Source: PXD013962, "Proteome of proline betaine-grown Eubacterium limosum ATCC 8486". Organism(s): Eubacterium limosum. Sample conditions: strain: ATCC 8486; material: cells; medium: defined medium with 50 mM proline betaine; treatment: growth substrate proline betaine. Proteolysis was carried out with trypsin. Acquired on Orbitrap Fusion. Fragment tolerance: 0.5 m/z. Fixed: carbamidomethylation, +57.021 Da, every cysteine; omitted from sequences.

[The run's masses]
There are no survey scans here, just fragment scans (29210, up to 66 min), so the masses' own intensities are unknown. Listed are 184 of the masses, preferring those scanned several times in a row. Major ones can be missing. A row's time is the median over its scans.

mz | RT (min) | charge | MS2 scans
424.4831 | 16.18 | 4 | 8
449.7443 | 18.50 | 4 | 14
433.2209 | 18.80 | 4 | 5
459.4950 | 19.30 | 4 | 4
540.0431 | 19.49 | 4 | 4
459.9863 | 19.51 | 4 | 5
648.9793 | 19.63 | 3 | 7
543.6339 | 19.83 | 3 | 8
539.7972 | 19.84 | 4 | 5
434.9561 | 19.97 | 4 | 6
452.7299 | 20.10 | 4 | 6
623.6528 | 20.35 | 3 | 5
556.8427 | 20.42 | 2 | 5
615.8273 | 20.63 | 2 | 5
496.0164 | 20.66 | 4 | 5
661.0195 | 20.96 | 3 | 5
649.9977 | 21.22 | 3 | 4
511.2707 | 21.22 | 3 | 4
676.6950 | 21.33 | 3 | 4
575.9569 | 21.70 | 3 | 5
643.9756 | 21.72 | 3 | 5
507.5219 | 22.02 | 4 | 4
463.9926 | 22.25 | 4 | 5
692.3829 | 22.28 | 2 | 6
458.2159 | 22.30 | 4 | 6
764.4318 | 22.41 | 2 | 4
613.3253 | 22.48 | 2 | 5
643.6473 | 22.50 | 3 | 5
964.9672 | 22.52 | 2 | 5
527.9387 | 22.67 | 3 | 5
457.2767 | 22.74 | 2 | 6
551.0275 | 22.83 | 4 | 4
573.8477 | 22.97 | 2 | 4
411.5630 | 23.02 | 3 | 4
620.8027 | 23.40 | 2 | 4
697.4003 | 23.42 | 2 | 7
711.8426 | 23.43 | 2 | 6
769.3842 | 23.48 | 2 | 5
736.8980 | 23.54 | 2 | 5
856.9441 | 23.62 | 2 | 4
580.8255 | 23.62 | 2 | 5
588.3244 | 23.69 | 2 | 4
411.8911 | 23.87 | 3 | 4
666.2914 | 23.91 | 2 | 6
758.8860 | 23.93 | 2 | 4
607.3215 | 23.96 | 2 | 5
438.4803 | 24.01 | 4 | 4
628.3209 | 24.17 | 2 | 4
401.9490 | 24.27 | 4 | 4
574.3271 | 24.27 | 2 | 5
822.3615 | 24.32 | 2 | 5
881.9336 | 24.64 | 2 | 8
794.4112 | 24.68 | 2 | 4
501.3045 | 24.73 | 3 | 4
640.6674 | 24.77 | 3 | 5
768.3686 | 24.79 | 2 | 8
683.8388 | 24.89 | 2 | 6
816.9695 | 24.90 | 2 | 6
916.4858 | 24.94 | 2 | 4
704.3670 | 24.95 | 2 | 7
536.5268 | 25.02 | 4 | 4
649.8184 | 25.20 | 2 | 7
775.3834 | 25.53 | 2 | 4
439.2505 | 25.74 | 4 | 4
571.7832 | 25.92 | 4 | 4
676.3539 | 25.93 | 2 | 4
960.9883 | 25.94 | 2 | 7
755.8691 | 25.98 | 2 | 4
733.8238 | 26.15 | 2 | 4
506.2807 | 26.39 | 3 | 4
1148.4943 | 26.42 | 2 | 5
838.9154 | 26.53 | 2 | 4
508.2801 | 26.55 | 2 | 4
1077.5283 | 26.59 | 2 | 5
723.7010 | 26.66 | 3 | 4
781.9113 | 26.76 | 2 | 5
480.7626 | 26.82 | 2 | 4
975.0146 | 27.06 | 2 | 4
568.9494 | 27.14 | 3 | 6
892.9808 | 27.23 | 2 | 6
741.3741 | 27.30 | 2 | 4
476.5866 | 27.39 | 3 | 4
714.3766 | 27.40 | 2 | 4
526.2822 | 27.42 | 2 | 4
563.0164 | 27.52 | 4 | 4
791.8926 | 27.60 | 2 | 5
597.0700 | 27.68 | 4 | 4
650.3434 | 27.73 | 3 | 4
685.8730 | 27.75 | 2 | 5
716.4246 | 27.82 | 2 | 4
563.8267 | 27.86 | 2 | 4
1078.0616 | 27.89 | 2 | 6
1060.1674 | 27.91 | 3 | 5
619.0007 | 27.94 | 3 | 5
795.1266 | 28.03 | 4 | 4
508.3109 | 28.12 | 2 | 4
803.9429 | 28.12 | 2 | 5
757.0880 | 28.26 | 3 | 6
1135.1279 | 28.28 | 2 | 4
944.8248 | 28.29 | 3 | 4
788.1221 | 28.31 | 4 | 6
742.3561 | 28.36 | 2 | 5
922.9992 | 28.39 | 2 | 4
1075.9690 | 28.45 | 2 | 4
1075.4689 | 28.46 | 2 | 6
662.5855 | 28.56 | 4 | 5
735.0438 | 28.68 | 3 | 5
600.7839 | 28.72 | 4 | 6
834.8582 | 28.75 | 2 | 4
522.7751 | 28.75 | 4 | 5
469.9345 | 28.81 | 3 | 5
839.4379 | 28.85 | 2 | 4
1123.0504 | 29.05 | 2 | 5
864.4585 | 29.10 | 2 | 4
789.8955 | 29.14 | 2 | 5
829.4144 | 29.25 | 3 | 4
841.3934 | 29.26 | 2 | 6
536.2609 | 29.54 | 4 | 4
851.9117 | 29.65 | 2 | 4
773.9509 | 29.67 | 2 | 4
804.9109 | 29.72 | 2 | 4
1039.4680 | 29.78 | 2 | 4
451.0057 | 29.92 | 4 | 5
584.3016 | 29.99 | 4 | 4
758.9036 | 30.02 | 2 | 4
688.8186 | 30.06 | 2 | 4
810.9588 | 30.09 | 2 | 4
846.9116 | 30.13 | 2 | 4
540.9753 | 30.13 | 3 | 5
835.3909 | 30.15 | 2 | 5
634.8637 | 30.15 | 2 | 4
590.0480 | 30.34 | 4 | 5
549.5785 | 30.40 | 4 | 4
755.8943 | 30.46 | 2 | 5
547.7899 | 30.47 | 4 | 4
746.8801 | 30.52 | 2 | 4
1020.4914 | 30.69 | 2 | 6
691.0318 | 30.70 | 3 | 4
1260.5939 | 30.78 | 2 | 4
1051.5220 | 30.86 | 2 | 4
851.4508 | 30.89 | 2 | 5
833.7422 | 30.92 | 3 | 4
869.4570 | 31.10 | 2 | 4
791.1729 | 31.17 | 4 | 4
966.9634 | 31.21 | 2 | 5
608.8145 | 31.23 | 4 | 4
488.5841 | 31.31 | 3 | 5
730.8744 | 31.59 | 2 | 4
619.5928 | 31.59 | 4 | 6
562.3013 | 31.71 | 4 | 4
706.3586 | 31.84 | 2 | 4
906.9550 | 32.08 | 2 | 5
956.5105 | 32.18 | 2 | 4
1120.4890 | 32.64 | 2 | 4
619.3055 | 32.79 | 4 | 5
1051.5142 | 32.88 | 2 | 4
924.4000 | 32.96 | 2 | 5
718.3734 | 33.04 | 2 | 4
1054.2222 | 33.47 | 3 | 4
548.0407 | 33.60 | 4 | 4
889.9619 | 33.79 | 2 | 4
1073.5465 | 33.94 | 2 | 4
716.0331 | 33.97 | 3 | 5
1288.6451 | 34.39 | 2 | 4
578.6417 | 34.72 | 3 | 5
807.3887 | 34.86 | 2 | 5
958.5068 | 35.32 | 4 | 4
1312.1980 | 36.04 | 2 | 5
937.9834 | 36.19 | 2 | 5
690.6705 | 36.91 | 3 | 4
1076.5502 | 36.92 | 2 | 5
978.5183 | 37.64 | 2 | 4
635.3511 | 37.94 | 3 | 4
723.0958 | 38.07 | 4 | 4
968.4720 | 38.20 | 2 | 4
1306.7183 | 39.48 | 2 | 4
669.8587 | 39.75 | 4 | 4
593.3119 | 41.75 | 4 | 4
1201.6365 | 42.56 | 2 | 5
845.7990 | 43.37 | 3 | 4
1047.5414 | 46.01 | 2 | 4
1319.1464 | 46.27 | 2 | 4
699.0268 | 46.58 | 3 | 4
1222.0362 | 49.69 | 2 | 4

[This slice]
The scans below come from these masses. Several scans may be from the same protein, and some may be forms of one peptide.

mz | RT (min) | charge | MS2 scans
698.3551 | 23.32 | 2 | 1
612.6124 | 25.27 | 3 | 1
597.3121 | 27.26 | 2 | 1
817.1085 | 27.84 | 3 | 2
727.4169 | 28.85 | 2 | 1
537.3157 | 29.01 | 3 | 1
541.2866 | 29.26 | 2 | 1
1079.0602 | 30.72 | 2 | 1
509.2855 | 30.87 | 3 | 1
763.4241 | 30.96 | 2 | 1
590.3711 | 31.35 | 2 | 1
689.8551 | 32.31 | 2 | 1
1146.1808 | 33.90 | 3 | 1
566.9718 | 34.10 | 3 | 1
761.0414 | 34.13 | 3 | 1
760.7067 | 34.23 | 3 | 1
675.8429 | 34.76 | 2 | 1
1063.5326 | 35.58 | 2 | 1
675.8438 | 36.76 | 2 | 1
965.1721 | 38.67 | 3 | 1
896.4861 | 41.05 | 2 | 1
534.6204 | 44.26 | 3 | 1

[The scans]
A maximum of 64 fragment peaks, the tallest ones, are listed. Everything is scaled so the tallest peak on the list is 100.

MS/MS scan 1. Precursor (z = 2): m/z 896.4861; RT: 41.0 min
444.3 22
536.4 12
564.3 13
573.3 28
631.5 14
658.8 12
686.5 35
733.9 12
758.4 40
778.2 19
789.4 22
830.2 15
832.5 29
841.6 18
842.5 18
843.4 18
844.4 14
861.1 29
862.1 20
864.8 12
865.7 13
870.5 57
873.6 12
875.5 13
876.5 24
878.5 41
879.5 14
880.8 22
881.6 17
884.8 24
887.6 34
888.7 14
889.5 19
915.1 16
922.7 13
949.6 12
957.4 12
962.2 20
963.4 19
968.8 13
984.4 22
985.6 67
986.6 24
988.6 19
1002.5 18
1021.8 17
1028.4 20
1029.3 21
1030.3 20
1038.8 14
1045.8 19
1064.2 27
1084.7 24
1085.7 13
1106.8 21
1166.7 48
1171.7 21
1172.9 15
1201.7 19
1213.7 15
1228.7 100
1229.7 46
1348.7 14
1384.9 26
Top candidate: YLMGVGSVDALLEGVIR
Probability correct: 0.99
Peak annotations: 444.3 y_4+; 564.3 b_5+; 573.3 y_5+; 686.5 y_6+; 758.4 y_15++; 789.4 b_8-H2O+; 870.5 y_8+; 887.6 parent-H2O++; 985.6 y_9+; 986.6 y_9+ isotope; 1084.7 y_10+; 1085.7 y_10+ isotope; 1171.7 y_11+; 1172.9 y_11+ isotope; 1201.7 b_12-H2O+; 1228.7 y_12+; 1229.7 y_12+ isotope; 1348.7 b_13+; 1384.9 y_14+

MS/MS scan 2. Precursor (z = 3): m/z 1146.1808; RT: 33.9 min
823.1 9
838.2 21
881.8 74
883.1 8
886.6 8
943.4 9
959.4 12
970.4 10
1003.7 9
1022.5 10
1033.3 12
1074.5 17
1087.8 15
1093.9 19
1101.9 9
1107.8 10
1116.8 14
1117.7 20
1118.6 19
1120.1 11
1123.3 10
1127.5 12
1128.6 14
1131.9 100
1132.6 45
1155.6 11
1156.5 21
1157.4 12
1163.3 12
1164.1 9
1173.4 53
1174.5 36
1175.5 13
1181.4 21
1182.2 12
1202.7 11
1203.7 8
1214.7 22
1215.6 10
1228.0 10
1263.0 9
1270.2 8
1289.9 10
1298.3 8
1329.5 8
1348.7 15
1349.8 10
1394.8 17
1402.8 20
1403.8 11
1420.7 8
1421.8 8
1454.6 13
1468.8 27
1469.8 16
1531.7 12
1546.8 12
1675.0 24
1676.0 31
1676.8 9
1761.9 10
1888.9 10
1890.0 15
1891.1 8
Top candidate: NSYDDSNDYVPTESTTVETTVEEQVQEVQK as its M+2 isotope
Probability correct: 0.90
Peak annotations: 886.6 b_16-H2O++; 1074.5 b_9+; 1116.8 y_9+; 1131.9 y_20++; 1155.6 b_10-H2O+; 1156.5 b_10-NH3+; 1157.4 b_10-NH3+ isotope; 1173.4 b_10+; 1174.5 b_10+ isotope; 1181.4 y_21++; 1263.0 y_22++; 1402.8 b_25++; 1420.7 y_25++; 1546.8 y_13+; 1888.9 b_17+; 1890.0 b_17+ isotope

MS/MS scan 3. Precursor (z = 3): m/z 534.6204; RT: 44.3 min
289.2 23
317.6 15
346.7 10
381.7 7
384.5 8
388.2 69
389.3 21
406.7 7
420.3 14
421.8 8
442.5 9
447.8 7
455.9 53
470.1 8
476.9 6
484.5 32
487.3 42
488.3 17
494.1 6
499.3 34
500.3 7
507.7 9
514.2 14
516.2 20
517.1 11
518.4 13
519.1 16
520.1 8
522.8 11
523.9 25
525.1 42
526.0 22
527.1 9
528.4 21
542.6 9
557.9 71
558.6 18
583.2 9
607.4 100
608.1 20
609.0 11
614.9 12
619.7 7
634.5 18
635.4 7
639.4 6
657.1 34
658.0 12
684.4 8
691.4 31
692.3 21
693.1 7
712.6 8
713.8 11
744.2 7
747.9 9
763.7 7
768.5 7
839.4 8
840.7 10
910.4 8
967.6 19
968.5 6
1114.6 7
Top candidate: no peptide assigned

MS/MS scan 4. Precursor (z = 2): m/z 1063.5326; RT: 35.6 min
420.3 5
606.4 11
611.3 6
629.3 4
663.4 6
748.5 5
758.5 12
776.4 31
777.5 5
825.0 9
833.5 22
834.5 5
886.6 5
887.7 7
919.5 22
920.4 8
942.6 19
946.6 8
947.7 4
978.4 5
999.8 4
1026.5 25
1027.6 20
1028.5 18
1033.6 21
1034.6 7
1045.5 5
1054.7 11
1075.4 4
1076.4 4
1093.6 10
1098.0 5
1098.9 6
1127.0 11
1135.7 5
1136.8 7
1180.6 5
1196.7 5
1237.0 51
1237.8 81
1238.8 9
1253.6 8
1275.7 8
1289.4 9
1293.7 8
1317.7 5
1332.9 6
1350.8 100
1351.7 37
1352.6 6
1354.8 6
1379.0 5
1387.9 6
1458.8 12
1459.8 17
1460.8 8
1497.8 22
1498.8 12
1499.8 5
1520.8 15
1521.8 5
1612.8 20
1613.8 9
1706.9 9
Top candidate: GLTEIDFPGYSIGGLSVGESK
Probability correct: 0.99
Peak annotations: 420.3 y_4+; 606.4 y_6+; 611.3 b_6-H2O+; 629.3 b_6+; 748.5 a_7+; 758.5 b_7-H2O+ or y_8-H2O+; 776.4 b_7+ or y_8+; 833.5 y_9+; 834.5 y_9+ isotope; 946.6 y_10+; 947.7 y_10+ isotope; 1033.6 y_11+; 1034.6 y_11+ isotope; 1054.7 parent-H2O++; 1093.6 b_10+; 1180.6 b_11+; 1196.7 y_12+; 1253.6 y_13+; 1275.7 b_12-H2O+; 1293.7 b_12+; 1350.8 y_14+; 1351.7 y_14+ isotope; 1497.8 y_15+; 1498.8 y_15+ isotope; 1520.8 b_15+; 1521.8 b_15+ isotope; 1612.8 y_16+; 1613.8 y_16+ isotope; 1706.9 b_17+

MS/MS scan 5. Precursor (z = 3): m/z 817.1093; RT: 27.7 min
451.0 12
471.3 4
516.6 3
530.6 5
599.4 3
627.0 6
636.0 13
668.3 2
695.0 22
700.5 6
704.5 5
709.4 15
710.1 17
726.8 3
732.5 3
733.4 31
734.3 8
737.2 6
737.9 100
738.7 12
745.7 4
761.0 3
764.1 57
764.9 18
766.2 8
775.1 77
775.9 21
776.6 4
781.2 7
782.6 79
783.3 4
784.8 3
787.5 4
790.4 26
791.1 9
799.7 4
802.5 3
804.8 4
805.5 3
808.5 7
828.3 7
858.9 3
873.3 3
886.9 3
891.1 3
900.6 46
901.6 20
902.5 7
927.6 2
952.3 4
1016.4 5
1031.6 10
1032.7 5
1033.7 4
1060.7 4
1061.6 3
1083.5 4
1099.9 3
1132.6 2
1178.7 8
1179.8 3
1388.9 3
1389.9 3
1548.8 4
Top candidate: IHTSHGVINTPIFMPVGTQATVK as its M+1 isotope
Probability correct: 0.99
Peak annotations: 451.0 y_9++; 636.0 b_12++; 695.0 y_13++; 704.5 y_7+; 709.4 b_13++; 732.5 b_7+; 733.4 y_21+++; 745.7 y_14++; 766.2 b_14-H2O++; 775.1 b_14++; 802.5 y_15++; 873.3 b_16++; 900.6 y_9+; 952.3 b_18++; 1016.4 b_19++; 1031.6 y_10+; 1032.7 y_10+ isotope; 1060.7 b_10+; 1061.6 b_10+ isotope; 1099.9 y_21++; 1178.7 y_11+; 1179.8 y_11+ isotope; 1388.9 y_13+; 1548.8 b_14+

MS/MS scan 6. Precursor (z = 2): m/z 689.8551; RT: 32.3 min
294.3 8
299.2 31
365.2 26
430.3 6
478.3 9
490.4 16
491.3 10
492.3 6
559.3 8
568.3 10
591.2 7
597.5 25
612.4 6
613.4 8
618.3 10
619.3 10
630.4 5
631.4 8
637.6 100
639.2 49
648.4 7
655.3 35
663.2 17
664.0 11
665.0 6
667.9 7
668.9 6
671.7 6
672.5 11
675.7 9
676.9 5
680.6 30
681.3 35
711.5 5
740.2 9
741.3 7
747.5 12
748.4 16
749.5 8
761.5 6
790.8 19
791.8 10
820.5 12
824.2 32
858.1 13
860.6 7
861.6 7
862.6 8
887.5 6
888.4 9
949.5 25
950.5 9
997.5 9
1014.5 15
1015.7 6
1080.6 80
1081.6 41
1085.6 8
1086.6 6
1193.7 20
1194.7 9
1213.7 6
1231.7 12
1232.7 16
Top candidate: NAIMEDNLLAFK
Probability correct: 0.99
Peak annotations: 294.3 y_2+; 299.2 b_3+; 365.2 y_3+; 430.3 b_4+; 478.3 y_4+; 559.3 b_5+; 597.5 y_10++; 681.3 parent-H2O++; 820.5 y_7+; 949.5 y_8+; 950.5 y_8+ isotope; 997.5 b_9-NH3+; 1014.5 b_9+; 1015.7 b_9+ isotope; 1080.6 y_9+; 1081.6 y_9+ isotope; 1085.6 b_10+; 1086.6 b_10+ isotope; 1193.7 y_10+; 1194.7 y_10+ isotope; 1232.7 b_11+

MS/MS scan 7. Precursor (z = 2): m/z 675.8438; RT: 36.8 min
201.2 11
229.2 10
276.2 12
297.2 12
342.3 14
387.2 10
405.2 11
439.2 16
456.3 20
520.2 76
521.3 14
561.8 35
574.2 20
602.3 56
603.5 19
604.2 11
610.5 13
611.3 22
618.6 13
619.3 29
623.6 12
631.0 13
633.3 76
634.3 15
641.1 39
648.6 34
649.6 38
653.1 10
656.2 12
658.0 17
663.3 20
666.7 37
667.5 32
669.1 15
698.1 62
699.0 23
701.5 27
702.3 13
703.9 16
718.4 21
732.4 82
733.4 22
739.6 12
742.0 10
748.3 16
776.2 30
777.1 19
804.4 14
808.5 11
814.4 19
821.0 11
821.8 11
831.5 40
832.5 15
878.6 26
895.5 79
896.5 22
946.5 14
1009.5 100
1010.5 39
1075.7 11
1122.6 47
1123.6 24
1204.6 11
Top candidate: IARNGTAM[+15.9949]TSQGK
Probability correct: 0.70
Peak annotations: 520.2 y_5+; 521.3 y_5+ isotope; 619.3 y_12++; 666.7 parent-H2O++; 814.4 b_8-NH3+; 831.5 b_8+; 832.5 b_8+ isotope; 896.5 y_9+; 1010.5 y_10+; 1204.6 b_12+

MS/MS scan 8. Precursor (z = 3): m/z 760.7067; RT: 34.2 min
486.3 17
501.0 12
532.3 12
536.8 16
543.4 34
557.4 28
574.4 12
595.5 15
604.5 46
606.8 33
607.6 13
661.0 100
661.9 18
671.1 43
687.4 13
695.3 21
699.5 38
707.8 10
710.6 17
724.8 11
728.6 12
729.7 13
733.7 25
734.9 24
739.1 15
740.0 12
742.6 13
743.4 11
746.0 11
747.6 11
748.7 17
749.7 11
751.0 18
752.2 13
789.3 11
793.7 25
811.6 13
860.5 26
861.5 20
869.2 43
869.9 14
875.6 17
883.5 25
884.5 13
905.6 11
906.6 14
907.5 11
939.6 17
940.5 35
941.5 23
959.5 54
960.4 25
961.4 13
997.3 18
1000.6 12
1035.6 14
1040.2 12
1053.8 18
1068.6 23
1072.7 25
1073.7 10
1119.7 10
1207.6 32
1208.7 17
Top candidate: RPDDQALFGIVQGGMYEDLR
Probability correct: 0.98
Peak annotations: 501.0 b_9++; 532.3 y_4+; 557.4 b_10++; 606.8 b_11++; 671.1 b_12++; 695.3 y_5+; 699.5 b_13++; 793.7 b_15++; 883.5 y_7+; 884.5 y_7+ isotope; 939.6 b_17++; 940.5 y_8+; 941.5 y_8+ isotope; 997.3 b_18++; 1000.6 b_9+; 1053.8 b_19++ or y_19-H2O++; 1068.6 y_9+

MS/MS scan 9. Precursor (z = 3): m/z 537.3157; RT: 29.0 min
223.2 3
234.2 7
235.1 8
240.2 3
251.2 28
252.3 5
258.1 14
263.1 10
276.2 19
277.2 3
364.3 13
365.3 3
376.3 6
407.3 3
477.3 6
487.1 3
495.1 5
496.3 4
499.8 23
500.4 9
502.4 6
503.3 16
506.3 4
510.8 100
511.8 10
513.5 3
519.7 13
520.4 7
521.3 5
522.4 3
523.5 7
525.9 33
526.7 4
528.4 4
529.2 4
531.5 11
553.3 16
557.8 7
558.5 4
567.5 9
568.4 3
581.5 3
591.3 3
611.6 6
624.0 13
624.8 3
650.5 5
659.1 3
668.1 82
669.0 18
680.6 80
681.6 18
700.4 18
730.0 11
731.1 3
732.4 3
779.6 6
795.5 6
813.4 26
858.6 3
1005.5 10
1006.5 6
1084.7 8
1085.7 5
Top candidate: LHLIKPLGFSLDEK
Probability correct: 0.99
Peak annotations: 223.2 a_2+; 251.2 b_2+; 258.1 y_2-H2O+; 276.2 y_2+; 364.3 b_3+; 365.3 b_3+ isotope; 477.3 b_4+; 499.8 y_13+++; 503.3 y_9++; 510.8 b_9++; 531.5 parent-H2O+++; 567.5 y_10++; 591.3 y_5+; 624.0 y_11++; 668.1 b_12++; 680.6 y_12++; 732.4 b_13++; 795.5 y_7+; 1005.5 y_9+; 1006.5 y_9+ isotope

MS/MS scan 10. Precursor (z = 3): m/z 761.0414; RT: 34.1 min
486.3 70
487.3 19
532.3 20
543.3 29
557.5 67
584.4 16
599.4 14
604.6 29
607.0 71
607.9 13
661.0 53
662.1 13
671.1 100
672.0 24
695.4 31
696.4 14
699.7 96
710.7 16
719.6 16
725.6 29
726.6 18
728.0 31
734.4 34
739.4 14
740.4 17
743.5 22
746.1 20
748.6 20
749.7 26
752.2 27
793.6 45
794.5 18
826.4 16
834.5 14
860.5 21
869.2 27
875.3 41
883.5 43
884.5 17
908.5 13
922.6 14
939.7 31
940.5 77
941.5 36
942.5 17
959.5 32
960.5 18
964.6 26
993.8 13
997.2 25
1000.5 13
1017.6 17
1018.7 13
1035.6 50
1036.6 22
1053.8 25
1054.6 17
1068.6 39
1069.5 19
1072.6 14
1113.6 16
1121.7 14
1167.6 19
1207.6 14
Top candidate: RPDDQALFGIVQGGMYEDLR as its M+1 isotope
Probability correct: 0.99
Peak annotations: 532.3 y_4+; 557.5 b_10++; 584.4 y_10++ or a_5+; 607.0 b_11++; 671.1 b_12++; 695.4 y_5+; 696.4 y_5+ isotope; 699.7 b_13++; 728.0 b_14++; 793.6 b_15++; 826.4 y_6+; 875.3 b_16++; 883.5 y_7+; 884.5 y_7+ isotope; 939.7 b_17++; 940.5 y_8+; 941.5 y_8+ isotope; 997.2 b_18++; 1000.5 b_9+; 1053.8 b_19++ or y_19-H2O++; 1068.6 y_9+; 1069.5 y_9+ isotope; 1113.6 b_10+; 1167.6 y_10+

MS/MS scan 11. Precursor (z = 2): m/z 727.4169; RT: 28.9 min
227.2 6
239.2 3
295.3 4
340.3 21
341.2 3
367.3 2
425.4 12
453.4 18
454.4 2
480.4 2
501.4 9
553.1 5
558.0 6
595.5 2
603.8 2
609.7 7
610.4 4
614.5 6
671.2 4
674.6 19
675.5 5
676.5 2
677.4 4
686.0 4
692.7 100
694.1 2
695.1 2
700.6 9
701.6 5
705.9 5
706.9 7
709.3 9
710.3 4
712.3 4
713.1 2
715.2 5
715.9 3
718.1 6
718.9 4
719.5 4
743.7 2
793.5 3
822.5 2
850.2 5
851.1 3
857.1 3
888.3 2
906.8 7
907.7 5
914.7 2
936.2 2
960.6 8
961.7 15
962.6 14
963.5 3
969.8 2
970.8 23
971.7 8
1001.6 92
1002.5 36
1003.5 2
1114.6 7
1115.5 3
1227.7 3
Top candidate: ILLIPVQDGQTEK
Probability correct: 0.90
Peak annotations: 227.2 b_2+; 340.3 b_3+; 425.4 a_4+; 453.4 b_4+; 454.4 b_4+ isotope; 501.4 y_9++; 558.0 y_10++; 614.5 y_11++; 677.4 y_6+; 1001.6 y_9+; 1002.5 y_9+ isotope; 1114.6 y_10+; 1115.5 y_10+ isotope; 1227.7 y_11+

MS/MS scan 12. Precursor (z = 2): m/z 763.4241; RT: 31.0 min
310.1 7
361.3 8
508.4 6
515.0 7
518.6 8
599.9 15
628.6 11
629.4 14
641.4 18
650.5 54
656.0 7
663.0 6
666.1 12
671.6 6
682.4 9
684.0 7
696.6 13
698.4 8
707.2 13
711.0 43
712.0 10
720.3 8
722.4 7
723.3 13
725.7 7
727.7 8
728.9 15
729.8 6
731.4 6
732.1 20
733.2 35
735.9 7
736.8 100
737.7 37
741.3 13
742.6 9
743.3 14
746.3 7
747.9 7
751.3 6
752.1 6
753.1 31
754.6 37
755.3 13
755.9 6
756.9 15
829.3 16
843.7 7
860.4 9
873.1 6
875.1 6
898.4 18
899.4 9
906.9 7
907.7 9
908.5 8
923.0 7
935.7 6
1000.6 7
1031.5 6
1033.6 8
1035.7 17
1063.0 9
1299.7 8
Top candidate: LLTYHNLYFTLK
Probability correct: 0.99
Peak annotations: 310.1 b_3-H2O+; 361.3 y_3+; 508.4 y_4+; 518.6 y_8++; 599.9 y_9++; 628.6 b_5+; 650.5 y_10++; 671.6 y_5+; 707.2 y_11++; 725.7 b_6-NH3+; 742.6 b_6+; 754.6 parent-H2O++; 898.4 y_7+; 899.4 y_7+ isotope; 1000.6 b_8-H2O+; 1035.7 y_8+; 1299.7 y_10+

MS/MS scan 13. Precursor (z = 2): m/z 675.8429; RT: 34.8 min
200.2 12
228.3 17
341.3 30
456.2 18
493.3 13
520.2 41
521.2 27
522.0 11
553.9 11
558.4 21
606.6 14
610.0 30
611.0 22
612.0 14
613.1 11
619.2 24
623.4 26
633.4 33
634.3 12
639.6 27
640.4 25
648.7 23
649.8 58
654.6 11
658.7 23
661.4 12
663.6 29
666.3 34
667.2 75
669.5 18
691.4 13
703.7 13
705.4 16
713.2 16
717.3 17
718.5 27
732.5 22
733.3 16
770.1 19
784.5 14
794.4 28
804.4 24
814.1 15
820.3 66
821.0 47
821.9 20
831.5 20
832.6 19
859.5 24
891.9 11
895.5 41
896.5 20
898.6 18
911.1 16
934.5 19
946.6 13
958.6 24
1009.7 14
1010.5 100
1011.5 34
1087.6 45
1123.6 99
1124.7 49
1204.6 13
Top candidate: IARNGTAM[+15.9949]TSQGK
Probability correct: 0.75
Peak annotations: 341.3 b_3+; 520.2 y_5+; 831.5 b_8+; 1010.5 y_10+; 1011.5 y_10+ isotope; 1204.6 b_12+

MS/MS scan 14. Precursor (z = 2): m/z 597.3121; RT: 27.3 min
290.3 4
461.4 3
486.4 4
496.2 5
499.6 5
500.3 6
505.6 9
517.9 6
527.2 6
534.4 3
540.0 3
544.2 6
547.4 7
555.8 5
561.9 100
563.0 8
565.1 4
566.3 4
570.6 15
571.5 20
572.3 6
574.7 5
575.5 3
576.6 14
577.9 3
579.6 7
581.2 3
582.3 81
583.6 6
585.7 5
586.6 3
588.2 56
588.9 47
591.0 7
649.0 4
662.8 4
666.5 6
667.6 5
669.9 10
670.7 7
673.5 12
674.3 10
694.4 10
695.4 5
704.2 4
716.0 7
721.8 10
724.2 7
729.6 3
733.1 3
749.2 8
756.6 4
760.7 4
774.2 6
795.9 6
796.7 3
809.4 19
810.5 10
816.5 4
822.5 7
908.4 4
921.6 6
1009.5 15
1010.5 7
Top candidate: IATVDFSAVDR
Probability correct: 0.99
Peak annotations: 290.3 y_2+; 500.3 b_5+; 505.6 y_9++; 547.4 y_5+; 588.2 parent-H2O++; 694.4 y_6+; 695.4 y_6+ isotope; 809.4 y_7+; 810.5 y_7+ isotope; 1009.5 y_9+; 1010.5 y_9+ isotope

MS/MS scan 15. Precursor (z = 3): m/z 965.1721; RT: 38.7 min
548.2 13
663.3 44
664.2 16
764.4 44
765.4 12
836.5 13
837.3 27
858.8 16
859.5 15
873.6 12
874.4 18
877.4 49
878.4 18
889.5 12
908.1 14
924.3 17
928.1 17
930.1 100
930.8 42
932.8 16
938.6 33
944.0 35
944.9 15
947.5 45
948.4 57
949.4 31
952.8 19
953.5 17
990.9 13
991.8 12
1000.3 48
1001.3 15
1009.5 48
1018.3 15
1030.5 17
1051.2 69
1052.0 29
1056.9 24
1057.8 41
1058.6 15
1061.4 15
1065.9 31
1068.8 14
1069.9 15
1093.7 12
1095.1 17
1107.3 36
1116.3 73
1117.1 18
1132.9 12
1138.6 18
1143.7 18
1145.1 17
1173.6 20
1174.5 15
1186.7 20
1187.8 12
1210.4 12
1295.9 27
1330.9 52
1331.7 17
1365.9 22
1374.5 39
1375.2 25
Top candidate: STGALSALSTFEKPLEISIALTDDQASK
Probability correct: 0.90
Peak annotations: 548.2 y_5+; 663.3 y_6+; 664.2 y_6+ isotope; 764.4 y_7+; 765.4 y_7+ isotope; 873.6 b_17++; 877.4 y_8+; 878.4 y_8+ isotope; 889.5 b_10+; 908.1 b_18-H2O++; 948.4 y_9+; 949.4 y_9+ isotope; 1000.3 b_20-H2O++; 1009.5 b_20++; 1061.4 y_10+; 1065.9 b_21++; 1107.3 b_22-H2O++; 1116.3 b_22++; 1173.6 b_23++; 1330.9 b_26++; 1374.5 b_27++

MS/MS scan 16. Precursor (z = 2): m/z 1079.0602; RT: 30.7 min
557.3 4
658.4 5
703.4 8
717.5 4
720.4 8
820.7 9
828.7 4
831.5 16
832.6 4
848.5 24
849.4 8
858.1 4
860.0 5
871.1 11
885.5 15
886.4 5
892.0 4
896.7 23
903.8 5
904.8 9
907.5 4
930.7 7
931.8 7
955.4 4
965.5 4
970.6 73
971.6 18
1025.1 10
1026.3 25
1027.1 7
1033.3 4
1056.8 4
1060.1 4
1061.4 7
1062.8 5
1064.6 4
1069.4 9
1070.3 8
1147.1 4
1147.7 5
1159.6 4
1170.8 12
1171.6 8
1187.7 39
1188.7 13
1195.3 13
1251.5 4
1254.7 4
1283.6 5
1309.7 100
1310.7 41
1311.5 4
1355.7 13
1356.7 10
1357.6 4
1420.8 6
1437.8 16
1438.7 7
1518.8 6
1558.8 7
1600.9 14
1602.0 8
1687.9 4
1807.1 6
Top candidate: MNVVLYQPEIPQNTGNIAR
Probability correct: 0.60
Peak annotations: 557.3 b_5+; 703.4 b_6-NH3+; 720.4 b_6+; 831.5 b_7-NH3+; 832.6 b_7-NH3+ isotope; 848.5 b_7+; 849.4 b_7+ isotope; 970.6 y_9+; 971.6 y_9+ isotope; 1159.6 a_10+; 1187.7 b_10+; 1188.7 b_10+ isotope; 1309.7 y_12+; 1310.7 y_12+ isotope; 1420.8 y_13-NH3+; 1437.8 y_13+; 1438.7 y_13+ isotope; 1600.9 y_14+; 1602.0 y_14+ isotope

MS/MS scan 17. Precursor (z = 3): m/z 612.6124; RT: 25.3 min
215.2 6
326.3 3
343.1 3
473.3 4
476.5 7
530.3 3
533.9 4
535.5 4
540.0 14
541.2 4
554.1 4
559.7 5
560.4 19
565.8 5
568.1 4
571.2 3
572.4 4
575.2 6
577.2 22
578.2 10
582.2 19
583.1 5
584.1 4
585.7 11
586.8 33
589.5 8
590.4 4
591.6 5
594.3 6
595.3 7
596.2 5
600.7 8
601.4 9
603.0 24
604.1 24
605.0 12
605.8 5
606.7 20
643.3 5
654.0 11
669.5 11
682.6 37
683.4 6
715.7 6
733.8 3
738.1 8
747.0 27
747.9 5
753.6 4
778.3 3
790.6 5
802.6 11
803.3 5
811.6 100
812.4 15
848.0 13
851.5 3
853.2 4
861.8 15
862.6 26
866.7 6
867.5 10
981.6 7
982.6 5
Top candidate: ITEEGVEFCSHLDGSR
Probability correct: 0.99
Peak annotations: 215.2 b_2+; 473.3 b_4+; 540.0 y_9++; 577.2 b_10++; 604.1 y_10++; 606.7 parent-H2O+++; 654.0 y_11++; 682.6 y_12++; 747.0 y_13++; 802.6 y_14-H2O++; 811.6 y_14++; 861.8 y_15++

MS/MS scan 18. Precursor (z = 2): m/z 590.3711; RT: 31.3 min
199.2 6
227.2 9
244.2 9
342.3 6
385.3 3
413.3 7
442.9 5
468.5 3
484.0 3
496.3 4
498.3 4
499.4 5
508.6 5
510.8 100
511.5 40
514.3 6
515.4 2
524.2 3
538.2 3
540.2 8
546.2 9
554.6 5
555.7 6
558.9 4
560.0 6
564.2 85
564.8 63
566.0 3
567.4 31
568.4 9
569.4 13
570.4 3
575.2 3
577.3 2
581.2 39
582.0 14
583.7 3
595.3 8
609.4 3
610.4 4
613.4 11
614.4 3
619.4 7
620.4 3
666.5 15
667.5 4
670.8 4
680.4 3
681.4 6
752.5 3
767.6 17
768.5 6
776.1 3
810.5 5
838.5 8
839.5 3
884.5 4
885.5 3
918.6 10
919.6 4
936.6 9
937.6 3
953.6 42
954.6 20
Top candidate: ILDATVPLLPK
Probability correct: 0.99
Peak annotations: 199.2 a_2+; 227.2 b_2+; 244.2 y_2+; 342.3 b_3+; 385.3 a_4+; 413.3 b_4+; 496.3 b_5-H2O+; 514.3 b_5+; 515.4 b_5+ isotope; 567.4 y_5+; 568.4 y_5+ isotope; 581.2 parent-H2O++; 595.3 b_6-H2O+; 613.4 b_6+; 614.4 b_6+ isotope; 666.5 y_6+; 667.5 y_6+ isotope; 767.6 y_7+; 768.5 y_7+ isotope; 838.5 y_8+; 839.5 y_8+ isotope; 918.6 b_9-H2O+; 919.6 b_9-H2O+ isotope; 936.6 b_9+; 937.6 b_9+ isotope; 953.6 y_9+; 954.6 y_9+ isotope

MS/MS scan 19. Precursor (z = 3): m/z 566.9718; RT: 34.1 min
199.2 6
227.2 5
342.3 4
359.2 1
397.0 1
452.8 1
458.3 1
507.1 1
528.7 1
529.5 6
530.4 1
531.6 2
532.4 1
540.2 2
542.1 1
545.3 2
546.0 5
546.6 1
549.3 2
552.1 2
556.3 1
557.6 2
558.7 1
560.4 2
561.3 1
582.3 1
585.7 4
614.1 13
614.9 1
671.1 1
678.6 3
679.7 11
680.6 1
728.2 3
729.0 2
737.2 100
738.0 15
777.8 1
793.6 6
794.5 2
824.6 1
Top candidate: LLDMGLNHFEGLIAR
Probability correct: 0.99
Peak annotations: 199.2 a_2+; 227.2 b_2+; 614.1 y_11++; 679.7 y_12++; 737.2 y_13++; 793.6 y_14++

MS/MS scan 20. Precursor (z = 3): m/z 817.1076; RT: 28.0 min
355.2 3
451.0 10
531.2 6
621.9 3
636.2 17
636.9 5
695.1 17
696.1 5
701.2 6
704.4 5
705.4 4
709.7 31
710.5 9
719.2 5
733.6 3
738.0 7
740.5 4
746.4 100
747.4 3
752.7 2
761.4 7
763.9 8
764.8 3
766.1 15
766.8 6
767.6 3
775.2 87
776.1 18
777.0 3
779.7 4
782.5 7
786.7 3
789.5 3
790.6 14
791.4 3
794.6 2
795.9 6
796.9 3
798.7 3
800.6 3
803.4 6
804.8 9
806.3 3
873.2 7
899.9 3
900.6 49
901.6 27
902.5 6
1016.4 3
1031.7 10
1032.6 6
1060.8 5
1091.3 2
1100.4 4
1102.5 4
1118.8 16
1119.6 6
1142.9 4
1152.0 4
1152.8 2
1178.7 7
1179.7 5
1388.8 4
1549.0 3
Top candidate: IHTSHGVINTPIFMPVGTQATVK as its M+1 isotope
Probability correct: 0.85
Peak annotations: 451.0 y_9++; 636.2 b_12++; 695.1 y_13++; 704.4 y_7+; 709.7 b_13++; 766.1 b_14-H2O++; 775.2 b_14++; 803.4 y_8+; 873.2 b_16++; 900.6 y_9+; 1031.7 y_10+; 1032.6 y_10+ isotope; 1060.8 b_10+; 1178.7 y_11+; 1179.7 y_11+ isotope; 1388.8 y_13+; 1549.0 b_14+

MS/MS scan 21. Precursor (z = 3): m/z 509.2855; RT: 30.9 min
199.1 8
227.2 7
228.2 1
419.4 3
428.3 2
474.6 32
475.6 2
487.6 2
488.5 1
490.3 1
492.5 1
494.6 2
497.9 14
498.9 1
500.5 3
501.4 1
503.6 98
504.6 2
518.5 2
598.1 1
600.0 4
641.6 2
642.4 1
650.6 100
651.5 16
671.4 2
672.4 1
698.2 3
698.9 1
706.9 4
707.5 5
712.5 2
Same neutral mass as scan 12, at another charge and at about the same time. Shared peaks include scan 12's y_5+, y_8++, y_9++, y_10++ and y_11++.
Top candidate: LLTYHNLYFTLK
Probability correct: 0.90
Peak annotations: 199.1 a_2+; 227.2 b_2+; 419.4 b_7-H2O++; 503.6 parent-H2O+++; 518.5 y_8++; 600.0 y_9++; 650.6 y_10++; 671.4 y_5+; 706.9 y_11++

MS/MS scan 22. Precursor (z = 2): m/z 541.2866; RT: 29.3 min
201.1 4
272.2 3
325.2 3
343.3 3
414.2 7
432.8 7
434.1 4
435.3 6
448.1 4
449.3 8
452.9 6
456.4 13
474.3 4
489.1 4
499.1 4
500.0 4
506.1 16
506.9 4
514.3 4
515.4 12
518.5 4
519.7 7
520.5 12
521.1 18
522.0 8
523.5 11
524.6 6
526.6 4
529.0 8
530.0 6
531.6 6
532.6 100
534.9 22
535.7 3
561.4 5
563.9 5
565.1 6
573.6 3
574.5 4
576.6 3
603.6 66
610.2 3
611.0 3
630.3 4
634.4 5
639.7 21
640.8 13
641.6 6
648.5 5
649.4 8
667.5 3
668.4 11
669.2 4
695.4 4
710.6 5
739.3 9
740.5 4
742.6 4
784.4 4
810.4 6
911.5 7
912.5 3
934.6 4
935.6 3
Top candidate: GLTAAFSTWK
Probability correct: 0.99
Peak annotations: 272.2 b_3+; 325.2 b_4-H2O+; 343.3 b_4+; 414.2 b_5+; 456.4 y_8++; 521.1 y_4+; 522.0 y_4+ isotope; 532.6 parent-H2O++; 561.4 b_6+; 630.3 b_7-H2O+; 668.4 y_5+; 669.2 y_5+ isotope; 739.3 y_6+; 740.5 y_6+ isotope; 810.4 y_7+; 911.5 y_8+; 912.5 y_8+ isotope

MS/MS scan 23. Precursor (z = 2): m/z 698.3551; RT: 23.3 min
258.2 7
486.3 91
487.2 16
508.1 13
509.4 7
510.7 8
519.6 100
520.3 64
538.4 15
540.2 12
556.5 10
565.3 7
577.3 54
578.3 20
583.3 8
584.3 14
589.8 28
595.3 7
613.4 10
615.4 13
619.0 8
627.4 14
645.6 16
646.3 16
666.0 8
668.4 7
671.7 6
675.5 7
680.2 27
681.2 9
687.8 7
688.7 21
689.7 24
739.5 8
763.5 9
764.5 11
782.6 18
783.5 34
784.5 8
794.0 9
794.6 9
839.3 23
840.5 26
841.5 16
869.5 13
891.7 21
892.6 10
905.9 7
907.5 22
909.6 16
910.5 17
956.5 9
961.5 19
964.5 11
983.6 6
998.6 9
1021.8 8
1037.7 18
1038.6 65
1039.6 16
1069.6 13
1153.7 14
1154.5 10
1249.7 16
Top candidate: none found

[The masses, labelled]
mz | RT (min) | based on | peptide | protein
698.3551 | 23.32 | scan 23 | unlabelled | -
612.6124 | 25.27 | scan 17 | ITEEGVEFCSHLDGSR | tgt
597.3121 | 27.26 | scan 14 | IATVDFSAVDR | Glycerate kinase (A0AAC9QXK1)
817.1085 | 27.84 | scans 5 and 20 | IHTSHGVINTPIFMPVGTQATVK as its M+1 isotope | tgt
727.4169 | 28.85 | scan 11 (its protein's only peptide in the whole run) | ILLIPVQDGQTEK | MBL fold metallo-hydrolase (A0AAC9QZY3) (rests on one peptide)
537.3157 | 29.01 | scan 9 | LHLIKPLGFSLDEK | Putative tRNA (cytidine(34)-2'-O)-methyltransferase (A0AAC9QVN4)
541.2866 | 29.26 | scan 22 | GLTAAFSTWK | Glycerate kinase (A0AAC9QXK1)
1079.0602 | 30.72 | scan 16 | MNVVLYQPEIPQNTGNIAR (uncertain) | Putative tRNA (cytidine(34)-2'-O)-methyltransferase (A0AAC9QVN4), if the peptide is right
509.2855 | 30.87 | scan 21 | LLTYHNLYFTLK | tgt
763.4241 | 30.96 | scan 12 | LLTYHNLYFTLK | tgt
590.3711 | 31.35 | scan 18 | ILDATVPLLPK | tgt
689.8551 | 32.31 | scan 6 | NAIMEDNLLAFK | tgt
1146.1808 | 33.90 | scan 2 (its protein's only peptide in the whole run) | NSYDDSNDYVPTESTTVETTVEEQVQEVQK as its M+2 isotope | Uncharacterized protein (A0AAC9QRC0) (rests on one peptide)
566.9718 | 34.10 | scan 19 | LLDMGLNHFEGLIAR | Glycerate kinase (A0AAC9QXK1)
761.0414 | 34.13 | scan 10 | RPDDQALFGIVQGGMYEDLR as its M+1 isotope | tgt
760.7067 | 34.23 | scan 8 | RPDDQALFGIVQGGMYEDLR | tgt
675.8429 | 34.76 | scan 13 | IARNGTAM[+15.9949]TSQGK (uncertain) | tgt, if the peptide is right
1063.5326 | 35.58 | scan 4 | GLTEIDFPGYSIGGLSVGESK | tgt
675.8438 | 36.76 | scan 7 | IARNGTAM[+15.9949]TSQGK (uncertain) | tgt, if the peptide is right
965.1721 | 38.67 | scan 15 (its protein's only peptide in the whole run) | STGALSALSTFEKPLEISIALTDDQASK | Uncharacterized protein (A0AAC9QRC0) (rests on one peptide)
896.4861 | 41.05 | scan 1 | YLMGVGSVDALLEGVIR | tgt
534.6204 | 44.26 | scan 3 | unlabelled | -

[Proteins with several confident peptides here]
- Scans 1, 4, 5, 6, 8, 10, 12, 17, 18, 20 and 21: 8 peptides of Queuine tRNA-ribosyltransferase (tgt, A0AAC9W301). These scans cover residues 20-42, 107-122, 178-197, 203-223, 229-239, 244-260, 331-342 and 349-360 of its 369 residues. Scans 7 and 13 may belong here too.
- Scans 2 and 15: 2 peptides of Uncharacterized protein (B2M23_01150, A0AAC9QRC0). These scans cover residues 123-152 and 324-351 of its 443 residues.
- Scans 14, 19 and 22: 3 peptides of Glycerate kinase (B2M23_19700, A0AAC9QXK1). These scans cover residues 170-180, 220-234 and 336-345 of its 376 residues.